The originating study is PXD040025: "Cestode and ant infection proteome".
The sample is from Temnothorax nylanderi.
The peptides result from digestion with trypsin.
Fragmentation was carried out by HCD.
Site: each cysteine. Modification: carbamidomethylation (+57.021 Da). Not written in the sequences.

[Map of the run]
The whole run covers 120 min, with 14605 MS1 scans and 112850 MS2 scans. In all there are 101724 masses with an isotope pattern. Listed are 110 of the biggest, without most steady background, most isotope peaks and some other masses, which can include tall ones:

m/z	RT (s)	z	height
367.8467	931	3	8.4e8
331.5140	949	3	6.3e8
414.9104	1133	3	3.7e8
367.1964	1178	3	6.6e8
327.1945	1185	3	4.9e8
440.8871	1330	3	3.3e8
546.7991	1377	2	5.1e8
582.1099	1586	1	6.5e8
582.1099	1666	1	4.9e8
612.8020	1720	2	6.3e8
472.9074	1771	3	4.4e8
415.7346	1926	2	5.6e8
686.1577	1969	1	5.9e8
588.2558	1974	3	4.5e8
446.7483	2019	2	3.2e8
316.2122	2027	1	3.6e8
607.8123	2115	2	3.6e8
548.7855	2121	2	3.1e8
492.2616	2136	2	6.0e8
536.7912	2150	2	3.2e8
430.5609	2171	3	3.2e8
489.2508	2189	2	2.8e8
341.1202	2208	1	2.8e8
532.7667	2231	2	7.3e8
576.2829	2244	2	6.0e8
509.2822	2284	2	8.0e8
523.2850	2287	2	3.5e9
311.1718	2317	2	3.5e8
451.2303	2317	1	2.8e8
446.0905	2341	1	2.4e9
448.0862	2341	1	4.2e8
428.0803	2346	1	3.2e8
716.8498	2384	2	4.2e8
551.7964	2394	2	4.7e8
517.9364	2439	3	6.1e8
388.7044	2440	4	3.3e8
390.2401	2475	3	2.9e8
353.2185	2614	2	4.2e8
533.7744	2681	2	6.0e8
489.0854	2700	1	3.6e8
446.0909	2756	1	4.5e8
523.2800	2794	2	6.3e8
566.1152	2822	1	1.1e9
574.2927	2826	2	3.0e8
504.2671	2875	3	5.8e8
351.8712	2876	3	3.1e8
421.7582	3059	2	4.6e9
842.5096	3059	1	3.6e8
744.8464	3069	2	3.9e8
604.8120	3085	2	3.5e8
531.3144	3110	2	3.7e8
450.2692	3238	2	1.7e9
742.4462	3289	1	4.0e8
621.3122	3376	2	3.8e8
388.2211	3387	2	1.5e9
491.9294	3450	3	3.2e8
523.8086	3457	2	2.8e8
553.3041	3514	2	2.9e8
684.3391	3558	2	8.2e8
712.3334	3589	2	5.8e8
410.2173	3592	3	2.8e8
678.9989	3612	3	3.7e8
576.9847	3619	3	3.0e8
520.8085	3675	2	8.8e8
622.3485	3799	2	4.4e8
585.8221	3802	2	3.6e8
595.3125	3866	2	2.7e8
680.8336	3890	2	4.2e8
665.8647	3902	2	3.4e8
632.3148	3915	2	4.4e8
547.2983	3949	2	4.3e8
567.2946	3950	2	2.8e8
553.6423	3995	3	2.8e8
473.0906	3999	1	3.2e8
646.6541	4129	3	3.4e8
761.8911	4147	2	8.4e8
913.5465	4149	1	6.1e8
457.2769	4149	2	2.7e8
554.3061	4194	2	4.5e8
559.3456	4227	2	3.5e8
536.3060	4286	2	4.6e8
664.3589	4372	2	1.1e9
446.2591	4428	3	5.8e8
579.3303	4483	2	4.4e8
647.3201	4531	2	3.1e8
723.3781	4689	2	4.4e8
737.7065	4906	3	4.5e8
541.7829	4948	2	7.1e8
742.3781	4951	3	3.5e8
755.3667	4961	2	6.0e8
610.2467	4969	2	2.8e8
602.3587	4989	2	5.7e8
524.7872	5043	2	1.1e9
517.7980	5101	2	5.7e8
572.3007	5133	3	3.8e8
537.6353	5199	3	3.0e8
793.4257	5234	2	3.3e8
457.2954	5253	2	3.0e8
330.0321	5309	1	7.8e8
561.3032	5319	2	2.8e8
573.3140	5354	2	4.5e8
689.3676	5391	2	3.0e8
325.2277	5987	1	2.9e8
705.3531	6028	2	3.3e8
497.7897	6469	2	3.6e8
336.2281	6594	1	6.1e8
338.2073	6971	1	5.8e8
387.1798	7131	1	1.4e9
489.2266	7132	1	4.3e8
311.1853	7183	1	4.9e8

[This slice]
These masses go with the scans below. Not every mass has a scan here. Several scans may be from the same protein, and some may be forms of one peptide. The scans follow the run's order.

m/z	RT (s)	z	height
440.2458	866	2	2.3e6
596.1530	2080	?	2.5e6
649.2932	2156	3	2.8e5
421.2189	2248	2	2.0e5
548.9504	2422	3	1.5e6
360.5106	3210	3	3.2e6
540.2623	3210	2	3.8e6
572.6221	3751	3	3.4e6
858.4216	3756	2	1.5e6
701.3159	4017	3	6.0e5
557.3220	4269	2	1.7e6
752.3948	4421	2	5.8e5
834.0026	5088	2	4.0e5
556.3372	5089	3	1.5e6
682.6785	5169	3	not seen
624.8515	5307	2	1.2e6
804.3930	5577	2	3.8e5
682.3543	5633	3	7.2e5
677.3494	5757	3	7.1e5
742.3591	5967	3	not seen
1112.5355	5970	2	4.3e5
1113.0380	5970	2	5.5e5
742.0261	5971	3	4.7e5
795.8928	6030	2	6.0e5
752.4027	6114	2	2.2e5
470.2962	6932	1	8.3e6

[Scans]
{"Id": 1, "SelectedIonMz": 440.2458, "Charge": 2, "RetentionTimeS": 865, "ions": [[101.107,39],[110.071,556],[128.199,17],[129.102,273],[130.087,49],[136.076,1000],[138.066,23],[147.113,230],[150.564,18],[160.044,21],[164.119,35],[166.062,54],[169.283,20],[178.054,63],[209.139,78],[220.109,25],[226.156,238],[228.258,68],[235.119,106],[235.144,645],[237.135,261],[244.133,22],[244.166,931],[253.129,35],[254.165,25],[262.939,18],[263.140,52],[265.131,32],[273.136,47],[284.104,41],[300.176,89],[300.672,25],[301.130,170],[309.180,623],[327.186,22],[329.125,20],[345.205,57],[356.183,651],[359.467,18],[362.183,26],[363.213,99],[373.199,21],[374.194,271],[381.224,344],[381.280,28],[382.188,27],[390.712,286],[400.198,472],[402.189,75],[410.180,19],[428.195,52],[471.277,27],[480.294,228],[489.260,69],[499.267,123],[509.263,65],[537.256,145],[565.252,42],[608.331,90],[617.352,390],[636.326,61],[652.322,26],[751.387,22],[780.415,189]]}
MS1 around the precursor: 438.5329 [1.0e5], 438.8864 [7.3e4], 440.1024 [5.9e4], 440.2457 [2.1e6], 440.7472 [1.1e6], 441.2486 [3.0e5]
First choice: VYHVHPK [0.99]
Protein: N-acyl-aliphatic-L-amino acid amidohydrolase (DBV15_03638, A0A4V3S9T5, Temnothorax longispinosus)
Explained peaks: 147.113 y(1) | 244.166 y(2) | 381.224 y(3) | 480.294 y(4) | 617.352 y(5) | 309.180 y(5)^2 | 780.415 y(6) | 390.712 y(6)^2 | 263.140 b(2) | 400.198 b(3) | 499.267 b(4) | 636.326 b(5) | 129.102 y(1)-H2O | 130.087 y(1)-NH3 | 226.156 y(2)-H2O | 363.213 y(3)-H2O | 382.188 b(3)-H2O | 235.144 a(2) | 608.331 a(5) | 209.139 internal HV-CO | 235.119 internal HP | 237.135 internal HV | 273.136 internal YH-CO | 301.130 internal YH | 374.194 internal HVH | 537.256 internal YHVH | 101.107 immonium K | 110.071 immonium H | 136.076 immonium Y

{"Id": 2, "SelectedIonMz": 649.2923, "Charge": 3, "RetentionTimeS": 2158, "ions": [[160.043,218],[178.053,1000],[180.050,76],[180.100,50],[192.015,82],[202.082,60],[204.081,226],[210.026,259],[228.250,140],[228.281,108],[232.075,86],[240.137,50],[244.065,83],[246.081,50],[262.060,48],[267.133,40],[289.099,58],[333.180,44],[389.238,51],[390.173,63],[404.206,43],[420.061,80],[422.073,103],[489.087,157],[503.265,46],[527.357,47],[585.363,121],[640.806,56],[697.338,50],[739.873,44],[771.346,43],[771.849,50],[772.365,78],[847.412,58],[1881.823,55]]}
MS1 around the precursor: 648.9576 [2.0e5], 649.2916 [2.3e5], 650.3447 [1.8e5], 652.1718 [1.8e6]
First choice: CAGNPGHGSIM(ox)LDNTAGEK selected as M+1 [0.75]; alternatively CAGNP(ox)GHGSIMLDNTAGEK selected as M+1 [0.05]
Protein: N-acyl-aliphatic-L-amino acid amidohydrolase (DBV15_03638, A0A4V3S9T5, Temnothorax longispinosus), if the peptide is right
Explained peaks (top candidate): 333.180 y(3) | 404.206 y(4) | 847.412 y(8) | 232.075 b(2) | 289.099 b(3) | 204.081 a(2)

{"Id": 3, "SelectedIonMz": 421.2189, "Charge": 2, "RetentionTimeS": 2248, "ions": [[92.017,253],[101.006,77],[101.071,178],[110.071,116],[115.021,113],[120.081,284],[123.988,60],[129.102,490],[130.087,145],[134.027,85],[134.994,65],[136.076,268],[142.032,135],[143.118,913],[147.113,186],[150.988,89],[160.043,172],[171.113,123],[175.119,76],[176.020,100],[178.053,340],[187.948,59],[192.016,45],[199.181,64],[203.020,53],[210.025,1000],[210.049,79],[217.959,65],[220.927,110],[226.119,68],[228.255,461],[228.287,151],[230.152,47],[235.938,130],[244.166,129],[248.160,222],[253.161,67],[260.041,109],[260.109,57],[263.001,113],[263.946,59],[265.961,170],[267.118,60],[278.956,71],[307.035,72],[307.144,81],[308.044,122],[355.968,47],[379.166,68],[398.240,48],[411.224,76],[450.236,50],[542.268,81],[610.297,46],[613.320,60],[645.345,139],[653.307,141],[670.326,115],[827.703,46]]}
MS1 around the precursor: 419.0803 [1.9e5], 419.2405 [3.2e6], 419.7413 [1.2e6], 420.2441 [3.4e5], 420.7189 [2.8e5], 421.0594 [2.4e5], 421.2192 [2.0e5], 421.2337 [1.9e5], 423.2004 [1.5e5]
First choice: GIQMYTK selected as M+1 [0.99]
Protein: N-acyl-aliphatic-L-amino acid amidohydrolase (DBV15_03638, A0A4V3S9T5, Temnothorax longispinosus)
Explained peaks: 147.113 y(1) | 248.160 y(2) | 411.224 y(3) | 542.268 y(4) | 670.326 y(5) | 171.113 b(2) | 129.102 y(1)-H2O | 130.087 y(1)-NH3 | 230.152 y(2)-H2O | 653.307 y(5)-NH3 | 143.118 a(2) | 101.071 immonium Q | 136.076 immonium Y

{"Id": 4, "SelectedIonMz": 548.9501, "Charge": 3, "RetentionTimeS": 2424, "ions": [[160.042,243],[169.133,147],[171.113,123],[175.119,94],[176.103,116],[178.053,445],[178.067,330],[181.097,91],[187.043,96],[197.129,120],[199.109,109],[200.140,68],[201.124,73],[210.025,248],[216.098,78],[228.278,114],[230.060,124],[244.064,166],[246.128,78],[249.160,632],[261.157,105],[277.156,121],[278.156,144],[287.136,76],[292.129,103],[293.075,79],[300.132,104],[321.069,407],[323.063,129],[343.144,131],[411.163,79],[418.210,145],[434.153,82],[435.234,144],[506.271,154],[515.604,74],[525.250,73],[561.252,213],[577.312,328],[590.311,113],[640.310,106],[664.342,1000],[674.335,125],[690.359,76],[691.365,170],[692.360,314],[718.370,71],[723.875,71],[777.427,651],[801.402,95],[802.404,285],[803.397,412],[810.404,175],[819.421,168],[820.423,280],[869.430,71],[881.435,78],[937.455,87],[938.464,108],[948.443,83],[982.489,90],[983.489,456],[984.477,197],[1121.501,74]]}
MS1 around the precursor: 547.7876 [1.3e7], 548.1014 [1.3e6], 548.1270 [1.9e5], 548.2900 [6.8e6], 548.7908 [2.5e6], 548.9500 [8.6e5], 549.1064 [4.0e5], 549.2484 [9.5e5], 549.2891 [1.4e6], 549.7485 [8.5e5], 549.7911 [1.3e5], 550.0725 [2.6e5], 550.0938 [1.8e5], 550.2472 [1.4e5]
First choice: TPVLIHDNN(deam)EHLNK [0.15]; alternatively TPVLIHDN(deam)NEHLNK [0.10]
Protein: N-acyl-aliphatic-L-amino acid amidohydrolase (DBV15_03638, A0A4V3S9T5, Temnothorax longispinosus), if the peptide is right
Explained peaks (top candidate): 261.157 y(2) | 1121.501 y(9) | 561.252 y(9)^2 | 674.335 y(11)^2 | 723.875 y(12)^2 | 199.109 b(2) | 181.097 b(2)-H2O | 171.113 a(2)

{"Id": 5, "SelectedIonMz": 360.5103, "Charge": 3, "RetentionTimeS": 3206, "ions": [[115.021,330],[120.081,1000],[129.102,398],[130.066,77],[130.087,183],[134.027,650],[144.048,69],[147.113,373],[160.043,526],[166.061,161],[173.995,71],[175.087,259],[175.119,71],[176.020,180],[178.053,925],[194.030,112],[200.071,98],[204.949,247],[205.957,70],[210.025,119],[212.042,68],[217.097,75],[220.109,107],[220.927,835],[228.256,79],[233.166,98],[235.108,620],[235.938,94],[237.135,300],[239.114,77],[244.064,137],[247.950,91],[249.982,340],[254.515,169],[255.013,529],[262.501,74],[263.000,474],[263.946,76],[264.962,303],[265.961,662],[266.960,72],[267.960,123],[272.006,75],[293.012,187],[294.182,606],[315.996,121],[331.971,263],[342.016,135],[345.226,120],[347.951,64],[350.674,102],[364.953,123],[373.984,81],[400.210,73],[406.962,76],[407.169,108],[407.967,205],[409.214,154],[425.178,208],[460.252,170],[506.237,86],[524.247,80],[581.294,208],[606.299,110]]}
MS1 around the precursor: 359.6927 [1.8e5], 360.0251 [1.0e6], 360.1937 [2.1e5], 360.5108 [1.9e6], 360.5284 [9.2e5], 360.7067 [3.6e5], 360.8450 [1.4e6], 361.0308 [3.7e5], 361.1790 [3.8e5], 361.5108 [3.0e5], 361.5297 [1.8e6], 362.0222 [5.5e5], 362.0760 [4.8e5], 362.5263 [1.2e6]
First choice: DFVHTADFK [0.98]
Protein: N-acyl-aliphatic-L-amino acid amidohydrolase (DBV15_03638, A0A4V3S9T5, Temnothorax longispinosus)
Explained peaks: 147.113 y(1) | 294.182 y(2) | 409.214 y(3) | 581.294 y(5) | 129.102 y(1)-H2O | 130.087 y(1)-NH3 | 350.674 y(6)-H2O^2 | 400.210 y(7)-H2O^2 | 235.108 a(2) | 425.178 internal HTAD | 120.081 immonium F

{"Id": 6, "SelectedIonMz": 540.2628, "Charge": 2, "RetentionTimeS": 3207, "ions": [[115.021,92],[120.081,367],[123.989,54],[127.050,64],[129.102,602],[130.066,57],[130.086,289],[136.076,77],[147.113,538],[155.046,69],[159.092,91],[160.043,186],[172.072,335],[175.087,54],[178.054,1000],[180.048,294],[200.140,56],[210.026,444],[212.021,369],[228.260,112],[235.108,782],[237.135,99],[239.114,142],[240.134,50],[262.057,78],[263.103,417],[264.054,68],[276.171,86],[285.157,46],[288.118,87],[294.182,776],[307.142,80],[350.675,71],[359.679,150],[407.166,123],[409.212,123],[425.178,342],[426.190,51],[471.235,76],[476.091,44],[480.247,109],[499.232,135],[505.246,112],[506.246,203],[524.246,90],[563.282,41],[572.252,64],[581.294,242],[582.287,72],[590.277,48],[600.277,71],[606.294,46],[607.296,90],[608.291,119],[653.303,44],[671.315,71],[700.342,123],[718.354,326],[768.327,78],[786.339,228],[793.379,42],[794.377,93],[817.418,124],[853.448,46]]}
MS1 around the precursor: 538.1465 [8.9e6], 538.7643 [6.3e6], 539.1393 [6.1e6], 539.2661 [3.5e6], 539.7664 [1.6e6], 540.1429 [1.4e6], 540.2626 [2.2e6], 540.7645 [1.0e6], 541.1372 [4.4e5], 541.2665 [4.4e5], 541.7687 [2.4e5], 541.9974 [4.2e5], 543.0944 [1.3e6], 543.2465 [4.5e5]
The same neutral mass as scan 5, at another charge and at about the same time. Recurring here: that scan's y(1), y(2), y(3) and y(5).
First choice: DFVHTADFK [0.99]
Protein: N-acyl-aliphatic-L-amino acid amidohydrolase (DBV15_03638, A0A4V3S9T5, Temnothorax longispinosus)
Explained peaks: 147.113 y(1) | 294.182 y(2) | 409.212 y(3) | 480.247 y(4) | 581.294 y(5) | 718.354 y(6) | 359.679 y(6)^2 | 817.418 y(7) | 263.103 b(2) | 499.232 b(4) | 600.277 b(5) | 671.315 b(6) | 786.339 b(7) | 129.102 y(1)-H2O | 130.086 y(1)-NH3 | 276.171 y(2)-H2O | 563.282 y(5)-H2O | 700.342 y(6)-H2O | 350.675 y(6)-H2O^2 | 653.303 b(6)-H2O | 768.327 b(7)-H2O | 235.108 a(2) | 471.235 a(4) | 237.135 internal VH | 239.114 internal HT | 288.118 internal TAD | 425.178 internal HTAD | 120.081 immonium F

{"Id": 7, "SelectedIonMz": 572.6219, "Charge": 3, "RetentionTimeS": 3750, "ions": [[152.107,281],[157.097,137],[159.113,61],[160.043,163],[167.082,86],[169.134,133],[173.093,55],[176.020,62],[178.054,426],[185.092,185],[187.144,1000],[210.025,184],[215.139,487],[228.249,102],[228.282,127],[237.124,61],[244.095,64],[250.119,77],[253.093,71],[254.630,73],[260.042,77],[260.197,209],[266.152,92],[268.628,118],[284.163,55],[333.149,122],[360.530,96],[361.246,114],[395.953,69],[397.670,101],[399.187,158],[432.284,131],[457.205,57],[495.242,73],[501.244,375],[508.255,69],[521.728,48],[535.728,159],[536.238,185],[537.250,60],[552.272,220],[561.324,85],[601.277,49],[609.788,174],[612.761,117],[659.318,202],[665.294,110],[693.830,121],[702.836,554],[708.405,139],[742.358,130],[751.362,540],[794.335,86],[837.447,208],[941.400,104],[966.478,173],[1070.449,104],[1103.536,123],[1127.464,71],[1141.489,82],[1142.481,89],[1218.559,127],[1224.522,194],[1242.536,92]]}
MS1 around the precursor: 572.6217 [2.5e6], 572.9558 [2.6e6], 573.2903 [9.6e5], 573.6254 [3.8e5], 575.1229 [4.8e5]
First choice: LTPSVDHEEFEATIK [0.99]
Protein: N-acyl-aliphatic-L-amino acid amidohydrolase (DBV15_03638, A0A4V3S9T5, Temnothorax longispinosus)
Explained peaks: 260.197 y(2) | 361.246 y(3) | 432.284 y(4) | 561.324 y(5) | 966.478 y(8) | 1103.536 y(9) | 552.272 y(9)^2 | 1218.559 y(10) | 609.788 y(10)^2 | 659.318 y(11)^2 | 702.836 y(12)^2 | 751.362 y(13)^2 | 501.244 y(13)^3 | 215.139 b(2) | 601.277 y(10)-NH3^2 | 693.830 y(12)-H2O^2 | 742.358 y(13)-H2O^2 | 187.144 a(2) | 157.097 internal PS-CO | 167.082 internal PS-H2O | 173.093 internal AT | 185.092 internal PS | 253.093 internal DH | 266.152 internal PSV-H2O | 284.163 internal PSV | 399.187 internal PSVD | 665.294 internal PSVDHE

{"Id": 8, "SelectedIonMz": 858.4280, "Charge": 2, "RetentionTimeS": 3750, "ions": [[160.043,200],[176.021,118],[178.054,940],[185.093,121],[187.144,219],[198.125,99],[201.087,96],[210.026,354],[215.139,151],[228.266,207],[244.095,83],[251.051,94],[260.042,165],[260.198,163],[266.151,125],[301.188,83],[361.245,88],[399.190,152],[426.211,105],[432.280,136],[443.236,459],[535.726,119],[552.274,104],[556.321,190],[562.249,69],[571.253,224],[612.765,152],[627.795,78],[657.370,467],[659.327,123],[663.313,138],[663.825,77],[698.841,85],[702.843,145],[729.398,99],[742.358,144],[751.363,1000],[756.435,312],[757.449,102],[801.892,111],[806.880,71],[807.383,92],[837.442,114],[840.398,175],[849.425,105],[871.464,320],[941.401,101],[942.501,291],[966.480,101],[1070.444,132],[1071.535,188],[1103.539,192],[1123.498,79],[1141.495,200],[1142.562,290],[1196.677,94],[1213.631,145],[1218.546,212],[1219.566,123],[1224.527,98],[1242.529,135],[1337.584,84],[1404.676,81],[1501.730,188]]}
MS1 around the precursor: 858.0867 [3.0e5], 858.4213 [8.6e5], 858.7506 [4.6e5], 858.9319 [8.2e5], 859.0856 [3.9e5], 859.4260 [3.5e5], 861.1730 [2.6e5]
Same neutral mass as scan 7, at another charge and at about the same time. The peaks in common include scan 7's y(4), y(8), y(9), y(9)^2, y(10), y(11)^2, y(12)^2 and y(13)^2.
First choice: LTPSVDHEEFEATIK [0.99]
Protein: N-acyl-aliphatic-L-amino acid amidohydrolase (DBV15_03638, A0A4V3S9T5, Temnothorax longispinosus)
Explained peaks: 260.198 y(2) | 361.245 y(3) | 432.280 y(4) | 837.442 y(7) | 966.480 y(8) | 1103.539 y(9) | 552.274 y(9)^2 | 1218.546 y(10) | 659.327 y(11)^2 | 1404.676 y(12) | 702.843 y(12)^2 | 1501.730 y(13) | 751.363 y(13)^2 | 801.892 y(14)^2 | 215.139 b(2) | 742.358 y(13)-H2O^2 | 1337.584 b(12)-H2O | 187.144 a(2) | 849.425 prec-H2O^2 | 399.190 internal PSVD

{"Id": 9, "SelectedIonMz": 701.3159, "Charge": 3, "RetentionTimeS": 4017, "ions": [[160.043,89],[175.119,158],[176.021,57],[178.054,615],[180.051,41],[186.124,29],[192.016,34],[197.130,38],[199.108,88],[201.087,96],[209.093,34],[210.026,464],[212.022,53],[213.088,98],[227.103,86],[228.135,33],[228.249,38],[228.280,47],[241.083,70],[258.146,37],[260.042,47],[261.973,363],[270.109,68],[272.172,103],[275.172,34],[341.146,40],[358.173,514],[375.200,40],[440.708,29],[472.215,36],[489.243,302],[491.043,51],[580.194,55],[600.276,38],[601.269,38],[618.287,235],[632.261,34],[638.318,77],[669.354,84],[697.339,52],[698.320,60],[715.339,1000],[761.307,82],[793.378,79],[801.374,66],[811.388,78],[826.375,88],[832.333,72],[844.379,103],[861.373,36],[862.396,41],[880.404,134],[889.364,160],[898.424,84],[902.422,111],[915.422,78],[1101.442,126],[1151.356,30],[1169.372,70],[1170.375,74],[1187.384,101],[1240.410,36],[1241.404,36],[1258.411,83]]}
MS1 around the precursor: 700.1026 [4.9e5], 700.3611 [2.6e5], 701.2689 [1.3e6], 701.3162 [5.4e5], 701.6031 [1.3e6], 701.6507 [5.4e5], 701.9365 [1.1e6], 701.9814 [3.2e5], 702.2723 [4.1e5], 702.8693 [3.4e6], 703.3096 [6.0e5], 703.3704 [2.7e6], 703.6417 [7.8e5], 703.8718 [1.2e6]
First choice: RWCEEAGPDVTYSFEQK [0.90]
Protein: N-acyl-aliphatic-L-amino acid amidohydrolase (DBV15_03638, A0A4V3S9T5, Temnothorax longispinosus)
Explained peaks: 275.172 y(2) | 638.318 y(5) | 801.374 y(6) | 902.422 y(7) | 632.261 b(4) | 761.307 b(5) | 832.333 b(6) | 889.364 b(7) | 1101.442 b(9) | 258.146 y(2)-NH3 | 861.373 a(7)

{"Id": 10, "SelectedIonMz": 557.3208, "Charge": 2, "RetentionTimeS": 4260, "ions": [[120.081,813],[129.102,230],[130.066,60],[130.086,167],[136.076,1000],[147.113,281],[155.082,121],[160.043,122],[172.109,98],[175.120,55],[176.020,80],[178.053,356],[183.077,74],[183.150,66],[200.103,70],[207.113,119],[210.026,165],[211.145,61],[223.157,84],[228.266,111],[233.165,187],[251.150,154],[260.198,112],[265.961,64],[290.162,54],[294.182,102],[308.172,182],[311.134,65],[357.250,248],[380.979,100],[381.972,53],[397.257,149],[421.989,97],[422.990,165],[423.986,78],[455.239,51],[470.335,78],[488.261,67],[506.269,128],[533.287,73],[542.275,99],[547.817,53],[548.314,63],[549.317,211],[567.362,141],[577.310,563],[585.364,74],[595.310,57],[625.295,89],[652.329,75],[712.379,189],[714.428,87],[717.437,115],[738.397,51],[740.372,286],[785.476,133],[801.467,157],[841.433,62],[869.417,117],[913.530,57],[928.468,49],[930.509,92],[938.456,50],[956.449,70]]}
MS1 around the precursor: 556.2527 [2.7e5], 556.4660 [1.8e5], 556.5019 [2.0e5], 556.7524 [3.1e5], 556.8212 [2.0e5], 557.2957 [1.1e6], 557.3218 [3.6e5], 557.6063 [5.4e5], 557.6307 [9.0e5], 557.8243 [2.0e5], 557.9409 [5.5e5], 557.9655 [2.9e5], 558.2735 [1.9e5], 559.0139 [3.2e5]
First choice: QAQSLDLPIK selected as M+1 [0.99]
Protein: N-acyl-aliphatic-L-amino acid amidohydrolase (DBV15_03638, A0A4V3S9T5, Temnothorax longispinosus)
Explained peaks: 147.113 y(1) | 260.198 y(2) | 357.250 y(3) | 470.335 y(4) | 585.364 y(5) | 785.476 y(7) | 913.530 y(8) | 200.103 b(2) | 129.102 y(1)-H2O | 130.086 y(1)-NH3 | 183.077 b(2)-NH3 | 311.134 b(3)-NH3 | 625.295 b(6)-H2O | 172.109 a(2) | 547.817 prec-H2O^2 | 548.314 prec-H2O^2 isotope

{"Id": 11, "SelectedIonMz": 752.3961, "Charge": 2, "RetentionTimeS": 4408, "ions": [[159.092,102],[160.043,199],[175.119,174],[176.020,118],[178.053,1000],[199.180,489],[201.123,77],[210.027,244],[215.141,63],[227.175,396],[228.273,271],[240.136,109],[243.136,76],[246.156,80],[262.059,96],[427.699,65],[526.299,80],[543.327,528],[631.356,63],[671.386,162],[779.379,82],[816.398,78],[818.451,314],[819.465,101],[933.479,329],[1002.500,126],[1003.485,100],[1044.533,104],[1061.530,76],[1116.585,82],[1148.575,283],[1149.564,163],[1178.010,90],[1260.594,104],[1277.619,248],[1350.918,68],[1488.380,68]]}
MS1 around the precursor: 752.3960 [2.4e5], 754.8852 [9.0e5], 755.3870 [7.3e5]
First choice: LLESQDFQPSIAR [0.99]
Protein: Serine/threonine protein phosphatase 2A regulatory subunit (LOC112458656, A0A6J1Q7G0, Temnothorax curvispinosus)
Explained peaks: 175.119 y(1) | 246.156 y(2) | 543.327 y(5) | 671.386 y(6) | 818.451 y(7) | 933.479 y(8) | 1061.530 y(9) | 1148.575 y(10) | 1277.619 y(11) | 227.175 b(2) | 526.299 y(5)-NH3 | 1260.594 y(11)-NH3 | 199.180 a(2) | 201.123 internal SI | 215.141 internal LE-CO | 243.136 internal LE

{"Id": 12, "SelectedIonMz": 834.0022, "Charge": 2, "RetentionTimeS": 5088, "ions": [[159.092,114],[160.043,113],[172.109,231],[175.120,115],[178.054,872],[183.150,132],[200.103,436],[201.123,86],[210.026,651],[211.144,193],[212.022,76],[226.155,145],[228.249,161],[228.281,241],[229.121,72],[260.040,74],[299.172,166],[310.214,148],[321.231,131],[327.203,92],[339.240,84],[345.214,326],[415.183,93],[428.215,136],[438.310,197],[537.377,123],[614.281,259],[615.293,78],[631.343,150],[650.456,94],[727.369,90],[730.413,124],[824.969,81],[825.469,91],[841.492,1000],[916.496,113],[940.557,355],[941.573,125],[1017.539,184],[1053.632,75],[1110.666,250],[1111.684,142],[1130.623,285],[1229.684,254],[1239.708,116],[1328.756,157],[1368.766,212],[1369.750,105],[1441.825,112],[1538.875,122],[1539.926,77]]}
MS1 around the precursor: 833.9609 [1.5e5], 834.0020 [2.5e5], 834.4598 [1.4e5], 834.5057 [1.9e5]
First choice: KPIVVLTWVGTQPTK [0.99]
Protein: N-acyl-aliphatic-L-amino acid amidohydrolase (DBV15_03638, A0A4V3S9T5, Temnothorax longispinosus)
Explained peaks: 345.214 y(3) | 631.343 y(6) | 730.413 y(7) | 916.496 y(8) | 1017.539 y(9) | 1130.623 y(10) | 1229.684 y(11) | 1328.756 y(12) | 1441.825 y(13) | 1538.875 y(14) | 226.155 b(2) | 339.240 b(3) | 438.310 b(4) | 537.377 b(5) | 650.456 b(6) | 327.203 y(3)-H2O | 321.231 b(3)-H2O | 310.214 internal PIV | 428.215 internal TQPT | 159.092 immonium W

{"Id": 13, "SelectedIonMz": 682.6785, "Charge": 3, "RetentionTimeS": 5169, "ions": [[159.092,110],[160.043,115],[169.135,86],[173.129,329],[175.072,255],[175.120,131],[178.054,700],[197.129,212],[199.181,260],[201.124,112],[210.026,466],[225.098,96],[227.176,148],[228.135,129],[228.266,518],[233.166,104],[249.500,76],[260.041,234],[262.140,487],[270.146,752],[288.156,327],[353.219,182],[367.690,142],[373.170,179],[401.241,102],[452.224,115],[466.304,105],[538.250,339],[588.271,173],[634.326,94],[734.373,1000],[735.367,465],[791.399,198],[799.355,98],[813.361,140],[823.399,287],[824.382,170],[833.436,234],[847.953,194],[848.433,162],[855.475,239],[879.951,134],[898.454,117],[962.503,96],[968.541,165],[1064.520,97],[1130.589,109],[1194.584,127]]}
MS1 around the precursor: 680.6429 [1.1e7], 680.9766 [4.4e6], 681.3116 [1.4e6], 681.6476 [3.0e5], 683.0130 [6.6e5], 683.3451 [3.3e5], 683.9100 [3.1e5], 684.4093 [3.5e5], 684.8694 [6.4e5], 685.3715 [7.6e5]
First choice: SSILLNSHM(ox)DVVPVFEDK [0.90]
Protein: N-acyl-aliphatic-L-amino acid amidohydrolase (DBV15_03638, A0A4V3S9T5, Temnothorax longispinosus)
Explained peaks: 262.140 y(2) | 538.250 y(4) | 734.373 y(6) | 367.690 y(6)^2 | 833.436 y(7) | 1194.584 y(10) | 823.399 y(14)^2 | 879.951 y(15)^2 | 175.072 b(2) | 288.156 b(3) | 401.241 b(4) | 373.170 y(3)-H2O | 791.399 y(14)-CH4SO^2 | 270.146 b(3)-H2O | 452.224 internal LNSH | 588.271 internal PVFED

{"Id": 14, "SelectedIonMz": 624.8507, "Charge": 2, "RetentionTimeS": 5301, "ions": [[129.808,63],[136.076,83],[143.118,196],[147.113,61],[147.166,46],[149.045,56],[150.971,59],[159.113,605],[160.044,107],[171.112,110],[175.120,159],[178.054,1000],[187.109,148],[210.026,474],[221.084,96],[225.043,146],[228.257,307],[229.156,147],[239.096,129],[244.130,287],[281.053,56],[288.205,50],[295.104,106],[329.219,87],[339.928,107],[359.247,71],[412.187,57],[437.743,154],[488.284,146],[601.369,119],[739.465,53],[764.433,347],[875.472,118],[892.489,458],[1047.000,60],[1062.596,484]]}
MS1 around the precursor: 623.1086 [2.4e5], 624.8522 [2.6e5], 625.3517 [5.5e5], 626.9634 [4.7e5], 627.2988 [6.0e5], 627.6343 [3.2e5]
First choice: SVGIQYLEAIR [0.99]
Protein: N-acyl-aliphatic-L-amino acid amidohydrolase (DBV15_03638, A0A4V3S9T5, Temnothorax longispinosus)
Explained peaks: 175.120 y(1) | 288.205 y(2) | 359.247 y(3) | 488.284 y(4) | 601.369 y(5) | 764.433 y(6) | 892.489 y(7) | 1062.596 y(9) | 187.109 b(2) | 244.130 b(3) | 875.472 y(7)-NH3 | 437.743 y(7)-H2O^2 | 159.113 a(2) | 143.118 internal GI-CO | 171.112 internal GI | 136.076 immonium Y

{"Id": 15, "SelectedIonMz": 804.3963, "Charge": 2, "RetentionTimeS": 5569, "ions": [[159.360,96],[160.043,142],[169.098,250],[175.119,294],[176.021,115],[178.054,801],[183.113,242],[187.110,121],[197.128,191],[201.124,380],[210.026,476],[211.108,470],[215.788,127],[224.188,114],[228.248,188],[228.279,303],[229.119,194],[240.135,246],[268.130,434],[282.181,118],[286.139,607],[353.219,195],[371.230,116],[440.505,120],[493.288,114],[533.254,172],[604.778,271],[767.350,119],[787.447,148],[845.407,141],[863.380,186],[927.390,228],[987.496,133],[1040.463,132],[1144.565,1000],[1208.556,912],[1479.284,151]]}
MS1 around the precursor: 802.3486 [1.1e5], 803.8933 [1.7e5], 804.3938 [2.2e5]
First choice: EVGIPALCFSPM(ox)NR selected as M+1 [0.98]
Protein: N-acyl-aliphatic-L-amino acid amidohydrolase (DBV15_03638, A0A4V3S9T5, Temnothorax longispinosus)
Explained peaks: 175.119 y(1) | 533.254 y(4) | 767.350 y(6) | 927.390 y(7) | 1040.463 y(8) | 1208.556 y(10) | 604.778 y(10)^2 | 229.119 b(2) | 286.139 b(3) | 987.496 b(9) | 863.380 y(7)-CH4SO | 211.108 b(2)-H2O | 268.130 b(3)-H2O | 201.124 a(2) | 169.098 internal PA | 282.181 internal IPA

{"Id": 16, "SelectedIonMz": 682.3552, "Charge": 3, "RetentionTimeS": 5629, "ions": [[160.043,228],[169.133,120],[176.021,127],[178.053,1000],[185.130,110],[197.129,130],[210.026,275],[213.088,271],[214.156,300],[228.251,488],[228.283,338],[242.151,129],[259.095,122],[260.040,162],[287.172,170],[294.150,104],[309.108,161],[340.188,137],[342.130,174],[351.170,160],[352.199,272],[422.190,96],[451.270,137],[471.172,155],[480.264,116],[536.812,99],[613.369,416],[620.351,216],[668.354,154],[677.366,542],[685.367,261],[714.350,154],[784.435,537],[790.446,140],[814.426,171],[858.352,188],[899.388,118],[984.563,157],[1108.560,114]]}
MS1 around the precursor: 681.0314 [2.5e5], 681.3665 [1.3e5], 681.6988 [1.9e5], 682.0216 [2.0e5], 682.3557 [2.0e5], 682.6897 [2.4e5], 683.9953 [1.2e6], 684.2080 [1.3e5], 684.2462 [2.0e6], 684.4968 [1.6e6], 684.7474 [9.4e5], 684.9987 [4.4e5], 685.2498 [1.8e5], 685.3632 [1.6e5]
First choice: TIHVSFVPDEEIGGVLGM(ox)K selected as M+1 [0.99]
Protein: N-acyl-aliphatic-L-amino acid amidohydrolase (DBV15_03638, A0A4V3S9T5, Temnothorax longispinosus)
Explained peaks: 294.150 y(2) | 351.170 y(3) | 620.351 y(6) | 677.366 y(7) | 790.446 y(8) | 352.199 b(3) | 451.270 b(4) | 685.367 b(6) | 784.435 b(7) | 287.172 y(3)-CH4SO | 613.369 y(7)-CH4SO | 197.129 b(2)-H2O | 342.130 internal PDE | 471.172 internal PDEE

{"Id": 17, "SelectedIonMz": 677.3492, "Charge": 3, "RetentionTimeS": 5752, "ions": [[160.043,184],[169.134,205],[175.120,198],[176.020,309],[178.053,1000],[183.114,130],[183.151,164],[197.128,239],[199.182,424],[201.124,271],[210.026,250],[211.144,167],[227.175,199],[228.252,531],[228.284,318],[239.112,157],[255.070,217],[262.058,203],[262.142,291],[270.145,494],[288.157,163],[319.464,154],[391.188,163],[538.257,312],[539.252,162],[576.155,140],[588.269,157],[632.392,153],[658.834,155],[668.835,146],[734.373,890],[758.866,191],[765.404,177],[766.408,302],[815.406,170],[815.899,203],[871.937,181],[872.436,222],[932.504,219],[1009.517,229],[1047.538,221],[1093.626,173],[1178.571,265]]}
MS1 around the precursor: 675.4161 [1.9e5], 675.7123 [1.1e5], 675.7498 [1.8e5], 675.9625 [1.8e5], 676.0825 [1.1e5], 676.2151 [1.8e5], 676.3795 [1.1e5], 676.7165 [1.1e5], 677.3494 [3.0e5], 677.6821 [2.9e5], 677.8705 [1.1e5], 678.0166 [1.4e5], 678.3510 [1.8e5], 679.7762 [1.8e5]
Relative to scan 13, the neutral mass is about 15.99 Da lighter. The peaks in common include scan 13's b(3), y(2), y(4) and y(6). Moved by the same mass, divided by the ion's charge: that scan's y(10) to 1178.571, y(14)^2 to 815.406, y(15)^2 to 871.937.
First choice: SSILLNSHMDVVPVFEDK [0.99]
Protein: N-acyl-aliphatic-L-amino acid amidohydrolase (DBV15_03638, A0A4V3S9T5, Temnothorax longispinosus)
Explained peaks: 262.142 y(2) | 391.188 y(3) | 538.257 y(4) | 734.373 y(6) | 932.504 y(8) | 1047.538 y(9) | 1178.571 y(10) | 758.866 y(13)^2 | 815.406 y(14)^2 | 871.937 y(15)^2 | 288.157 b(3) | 270.145 b(3)-H2O | 588.269 internal PVFED | 872.436 y(15)^2 isotope

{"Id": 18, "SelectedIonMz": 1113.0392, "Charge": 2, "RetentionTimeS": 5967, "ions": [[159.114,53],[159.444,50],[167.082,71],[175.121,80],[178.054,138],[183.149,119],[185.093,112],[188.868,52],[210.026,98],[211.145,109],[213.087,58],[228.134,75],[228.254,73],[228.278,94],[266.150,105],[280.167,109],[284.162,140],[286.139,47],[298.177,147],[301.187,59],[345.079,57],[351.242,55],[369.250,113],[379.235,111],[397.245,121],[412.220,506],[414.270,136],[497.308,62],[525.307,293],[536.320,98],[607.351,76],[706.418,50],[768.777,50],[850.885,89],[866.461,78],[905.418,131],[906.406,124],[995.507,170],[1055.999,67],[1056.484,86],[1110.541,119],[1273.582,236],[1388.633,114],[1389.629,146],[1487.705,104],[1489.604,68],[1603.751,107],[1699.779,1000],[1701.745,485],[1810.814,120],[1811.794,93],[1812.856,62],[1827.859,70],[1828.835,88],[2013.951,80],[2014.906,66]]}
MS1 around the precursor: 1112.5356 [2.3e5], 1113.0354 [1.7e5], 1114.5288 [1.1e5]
First choice: IPSVQPDVDYDECVAFLTR selected as M+1 [0.99]
Protein: N-acyl-aliphatic-L-amino acid amidohydrolase (DBV15_03638, A0A4V3S9T5, Temnothorax longispinosus)
Explained peaks: 175.121 y(1) | 536.320 y(4) | 607.351 y(5) | 706.418 y(6) | 866.461 y(7) | 995.507 y(8) | 1110.541 y(9) | 1273.582 y(10) | 1388.633 y(11) | 1487.705 y(12) | 1699.779 y(14) | 1827.859 y(15) | 2013.951 y(17) | 1055.999 y(18)^2 | 211.145 b(2) | 298.177 b(3) | 397.245 b(4) | 525.307 b(5) | 1810.814 y(15)-NH3 | 905.418 y(15)-H2O^2 | 280.167 b(3)-H2O | 379.235 b(4)-H2O | 183.149 a(2) | 369.250 a(4) | 497.308 a(5) | 167.082 internal PS-H2O | 185.093 internal PS | 213.087 internal PD | 228.134 internal VQ | 266.150 internal PSV-H2O | 284.162 internal PSV | 412.220 internal PSVQ | 1389.629 y(11) isotope

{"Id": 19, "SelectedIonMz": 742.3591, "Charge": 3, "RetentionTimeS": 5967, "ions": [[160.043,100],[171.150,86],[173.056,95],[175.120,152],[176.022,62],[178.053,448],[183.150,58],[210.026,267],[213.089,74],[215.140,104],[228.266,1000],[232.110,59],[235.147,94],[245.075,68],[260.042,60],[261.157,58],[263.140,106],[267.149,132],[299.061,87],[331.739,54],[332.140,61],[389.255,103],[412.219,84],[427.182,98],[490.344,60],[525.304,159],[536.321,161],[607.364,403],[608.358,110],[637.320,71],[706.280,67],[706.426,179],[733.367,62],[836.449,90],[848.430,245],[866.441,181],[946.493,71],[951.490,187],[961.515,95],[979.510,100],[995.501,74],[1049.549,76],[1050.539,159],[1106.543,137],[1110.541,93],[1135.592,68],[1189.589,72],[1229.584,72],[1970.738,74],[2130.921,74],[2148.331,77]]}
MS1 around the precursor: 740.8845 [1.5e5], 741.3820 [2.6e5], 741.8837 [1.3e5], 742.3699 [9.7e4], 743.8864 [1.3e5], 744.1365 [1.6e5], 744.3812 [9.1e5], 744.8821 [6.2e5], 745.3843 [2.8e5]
First choice: IPSVQPDVDYDECVAFLTR selected as M+1 [0.99]
Protein: N-acyl-aliphatic-L-amino acid amidohydrolase (DBV15_03638, A0A4V3S9T5, Temnothorax longispinosus)
Explained peaks: 175.120 y(1) | 389.255 y(3) | 536.321 y(4) | 607.364 y(5) | 706.426 y(6) | 866.441 y(7) | 995.501 y(8) | 1110.541 y(9) | 525.304 b(5) | 836.449 b(8) | 951.490 b(9) | 1229.584 b(11) | 848.430 y(7)-H2O | 183.150 a(2) | 412.219 internal PSVQ | 427.182 internal PDVD

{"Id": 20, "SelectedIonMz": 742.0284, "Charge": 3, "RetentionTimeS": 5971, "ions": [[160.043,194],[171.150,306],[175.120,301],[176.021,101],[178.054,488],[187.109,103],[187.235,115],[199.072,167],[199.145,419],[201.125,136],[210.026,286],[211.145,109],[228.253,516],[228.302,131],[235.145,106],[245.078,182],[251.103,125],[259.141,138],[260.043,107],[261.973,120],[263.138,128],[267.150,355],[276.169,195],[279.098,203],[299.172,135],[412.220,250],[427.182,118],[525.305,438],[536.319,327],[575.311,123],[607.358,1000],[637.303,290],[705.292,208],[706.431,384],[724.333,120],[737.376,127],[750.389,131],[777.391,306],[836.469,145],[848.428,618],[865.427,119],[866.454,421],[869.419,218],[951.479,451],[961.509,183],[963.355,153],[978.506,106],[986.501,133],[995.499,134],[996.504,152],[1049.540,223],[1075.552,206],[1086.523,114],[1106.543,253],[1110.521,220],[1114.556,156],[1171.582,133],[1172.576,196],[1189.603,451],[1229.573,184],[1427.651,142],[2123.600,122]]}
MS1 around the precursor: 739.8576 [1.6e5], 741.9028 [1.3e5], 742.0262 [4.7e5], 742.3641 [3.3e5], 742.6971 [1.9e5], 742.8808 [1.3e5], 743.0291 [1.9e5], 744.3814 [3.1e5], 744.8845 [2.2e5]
First choice: IPSVQPDVDYDECVAFLTR [0.99]
Protein: N-acyl-aliphatic-L-amino acid amidohydrolase (DBV15_03638, A0A4V3S9T5, Temnothorax longispinosus)
Explained peaks: 175.120 y(1) | 276.169 y(2) | 536.319 y(4) | 607.358 y(5) | 706.431 y(6) | 866.454 y(7) | 995.499 y(8) | 1110.521 y(9) | 637.303 y(10)^2 | 211.145 b(2) | 525.305 b(5) | 737.376 b(7) | 951.479 b(9) | 1114.556 b(10) | 1229.573 b(11) | 259.141 y(2)-NH3 | 412.220 internal PSVQ | 427.182 internal PDVD | 996.504 y(8) isotope

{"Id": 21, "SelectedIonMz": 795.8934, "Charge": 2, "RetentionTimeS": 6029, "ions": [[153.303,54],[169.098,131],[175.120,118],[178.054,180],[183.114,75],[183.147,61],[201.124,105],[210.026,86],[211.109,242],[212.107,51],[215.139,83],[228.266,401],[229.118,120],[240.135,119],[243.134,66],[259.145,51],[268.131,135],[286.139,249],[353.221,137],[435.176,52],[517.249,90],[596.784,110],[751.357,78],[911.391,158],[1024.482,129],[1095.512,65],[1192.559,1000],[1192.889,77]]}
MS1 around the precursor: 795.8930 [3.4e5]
First choice: EVGIPALCFSPMNR [0.99]
Protein: N-acyl-aliphatic-L-amino acid amidohydrolase (DBV15_03638, A0A4V3S9T5, Temnothorax longispinosus)
Explained peaks: 175.120 y(1) | 517.249 y(4) | 751.357 y(6) | 911.391 y(7) | 1024.482 y(8) | 1095.512 y(9) | 1192.559 y(10) | 596.784 y(10)^2 | 229.118 b(2) | 286.139 b(3) | 211.109 b(2)-H2O | 268.131 b(3)-H2O | 201.124 a(2) | 169.098 internal PA

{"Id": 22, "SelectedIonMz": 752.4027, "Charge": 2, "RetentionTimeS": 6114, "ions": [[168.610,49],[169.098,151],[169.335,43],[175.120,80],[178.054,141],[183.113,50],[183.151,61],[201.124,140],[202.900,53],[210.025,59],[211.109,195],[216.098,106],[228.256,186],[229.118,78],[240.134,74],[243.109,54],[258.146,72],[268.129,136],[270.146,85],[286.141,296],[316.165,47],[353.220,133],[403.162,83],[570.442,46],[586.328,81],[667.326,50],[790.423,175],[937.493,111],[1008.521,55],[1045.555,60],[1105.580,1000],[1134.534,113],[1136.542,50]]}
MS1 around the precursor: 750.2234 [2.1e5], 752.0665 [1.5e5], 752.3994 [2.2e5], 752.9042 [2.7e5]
First choice: EVGIPAFGFSPINR [0.99]
Protein: N-acyl-aliphatic-L-amino acid amidohydrolase (DBV15_03638, A0A4V3S9T5, Temnothorax longispinosus)
Explained peaks: 175.120 y(1) | 586.328 y(5) | 790.423 y(7) | 937.493 y(8) | 1008.521 y(9) | 1105.580 y(10) | 229.118 b(2) | 286.141 b(3) | 211.109 b(2)-H2O | 268.129 b(3)-H2O | 201.124 a(2) | 258.146 a(3) | 169.098 internal PA | 316.165 internal PAF

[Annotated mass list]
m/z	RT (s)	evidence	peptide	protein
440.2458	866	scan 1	VYHVHPK	N-acyl-aliphatic-L-amino acid amidohydrolase (A0A4V3S9T5)
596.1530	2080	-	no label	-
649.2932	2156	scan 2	CAGNPGHGSIM(ox)LDNTAGEK selected as M+1 (uncertain)	N-acyl-aliphatic-L-amino acid amidohydrolase (A0A4V3S9T5), if the peptide is right
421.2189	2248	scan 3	GIQMYTK selected as M+1	N-acyl-aliphatic-L-amino acid amidohydrolase (A0A4V3S9T5)
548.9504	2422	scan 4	TPVLIHDNN(deam)EHLNK (only a guess)	N-acyl-aliphatic-L-amino acid amidohydrolase (A0A4V3S9T5), if the peptide is right
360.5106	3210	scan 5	DFVHTADFK	N-acyl-aliphatic-L-amino acid amidohydrolase (A0A4V3S9T5)
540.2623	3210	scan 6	DFVHTADFK	N-acyl-aliphatic-L-amino acid amidohydrolase (A0A4V3S9T5)
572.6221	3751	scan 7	LTPSVDHEEFEATIK	N-acyl-aliphatic-L-amino acid amidohydrolase (A0A4V3S9T5)
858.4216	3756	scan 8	LTPSVDHEEFEATIK	N-acyl-aliphatic-L-amino acid amidohydrolase (A0A4V3S9T5)
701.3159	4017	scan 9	RWCEEAGPDVTYSFEQK	N-acyl-aliphatic-L-amino acid amidohydrolase (A0A4V3S9T5)
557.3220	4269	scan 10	QAQSLDLPIK selected as M+1	N-acyl-aliphatic-L-amino acid amidohydrolase (A0A4V3S9T5)
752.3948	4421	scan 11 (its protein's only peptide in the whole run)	LLESQDFQPSIAR	Serine/threonine protein phosphatase 2A regulatory subunit (A0A6J1Q7G0) (rests on one peptide)
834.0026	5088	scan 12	KPIVVLTWVGTQPTK	N-acyl-aliphatic-L-amino acid amidohydrolase (A0A4V3S9T5)
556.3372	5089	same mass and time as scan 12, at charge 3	KPIVVLTWVGTQPTK	N-acyl-aliphatic-L-amino acid amidohydrolase (A0A4V3S9T5)
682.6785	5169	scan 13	SSILLNSHM(ox)DVVPVFEDK	N-acyl-aliphatic-L-amino acid amidohydrolase (A0A4V3S9T5)
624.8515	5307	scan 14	SVGIQYLEAIR	N-acyl-aliphatic-L-amino acid amidohydrolase (A0A4V3S9T5)
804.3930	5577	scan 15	EVGIPALCFSPM(ox)NR selected as M+1	N-acyl-aliphatic-L-amino acid amidohydrolase (A0A4V3S9T5)
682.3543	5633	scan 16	TIHVSFVPDEEIGGVLGM(ox)K selected as M+1	N-acyl-aliphatic-L-amino acid amidohydrolase (A0A4V3S9T5)
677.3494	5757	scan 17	SSILLNSHMDVVPVFEDK	N-acyl-aliphatic-L-amino acid amidohydrolase (A0A4V3S9T5)
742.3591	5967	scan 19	IPSVQPDVDYDECVAFLTR selected as M+1	N-acyl-aliphatic-L-amino acid amidohydrolase (A0A4V3S9T5)
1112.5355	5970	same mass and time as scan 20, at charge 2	IPSVQPDVDYDECVAFLTR	N-acyl-aliphatic-L-amino acid amidohydrolase (A0A4V3S9T5)
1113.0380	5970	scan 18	IPSVQPDVDYDECVAFLTR selected as M+1	N-acyl-aliphatic-L-amino acid amidohydrolase (A0A4V3S9T5)
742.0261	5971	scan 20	IPSVQPDVDYDECVAFLTR	N-acyl-aliphatic-L-amino acid amidohydrolase (A0A4V3S9T5)
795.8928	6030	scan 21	EVGIPALCFSPMNR	N-acyl-aliphatic-L-amino acid amidohydrolase (A0A4V3S9T5)
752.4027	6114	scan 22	EVGIPAFGFSPINR	N-acyl-aliphatic-L-amino acid amidohydrolase (A0A4V3S9T5)
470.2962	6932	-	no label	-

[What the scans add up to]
- Scans 1, 3, 5, 6, 7, 8, 9, 10, 12, 13, 14, 15, 16, 17, 18, 19, 20, 21 and 22: 13 peptides of N-acyl-aliphatic-L-amino acid amidohydrolase (DBV15_03638, A0A4V3S9T5, Temnothorax longispinosus). These scans cover residues 58-64, 80-97, 145-163, 301-317, 363-376, 396-402, 520-530, 883-911, 919-933, 1018-1026, 1141-1155 and 1218-1231 of its 1356 residues. Scans 2 and 4 may belong here too.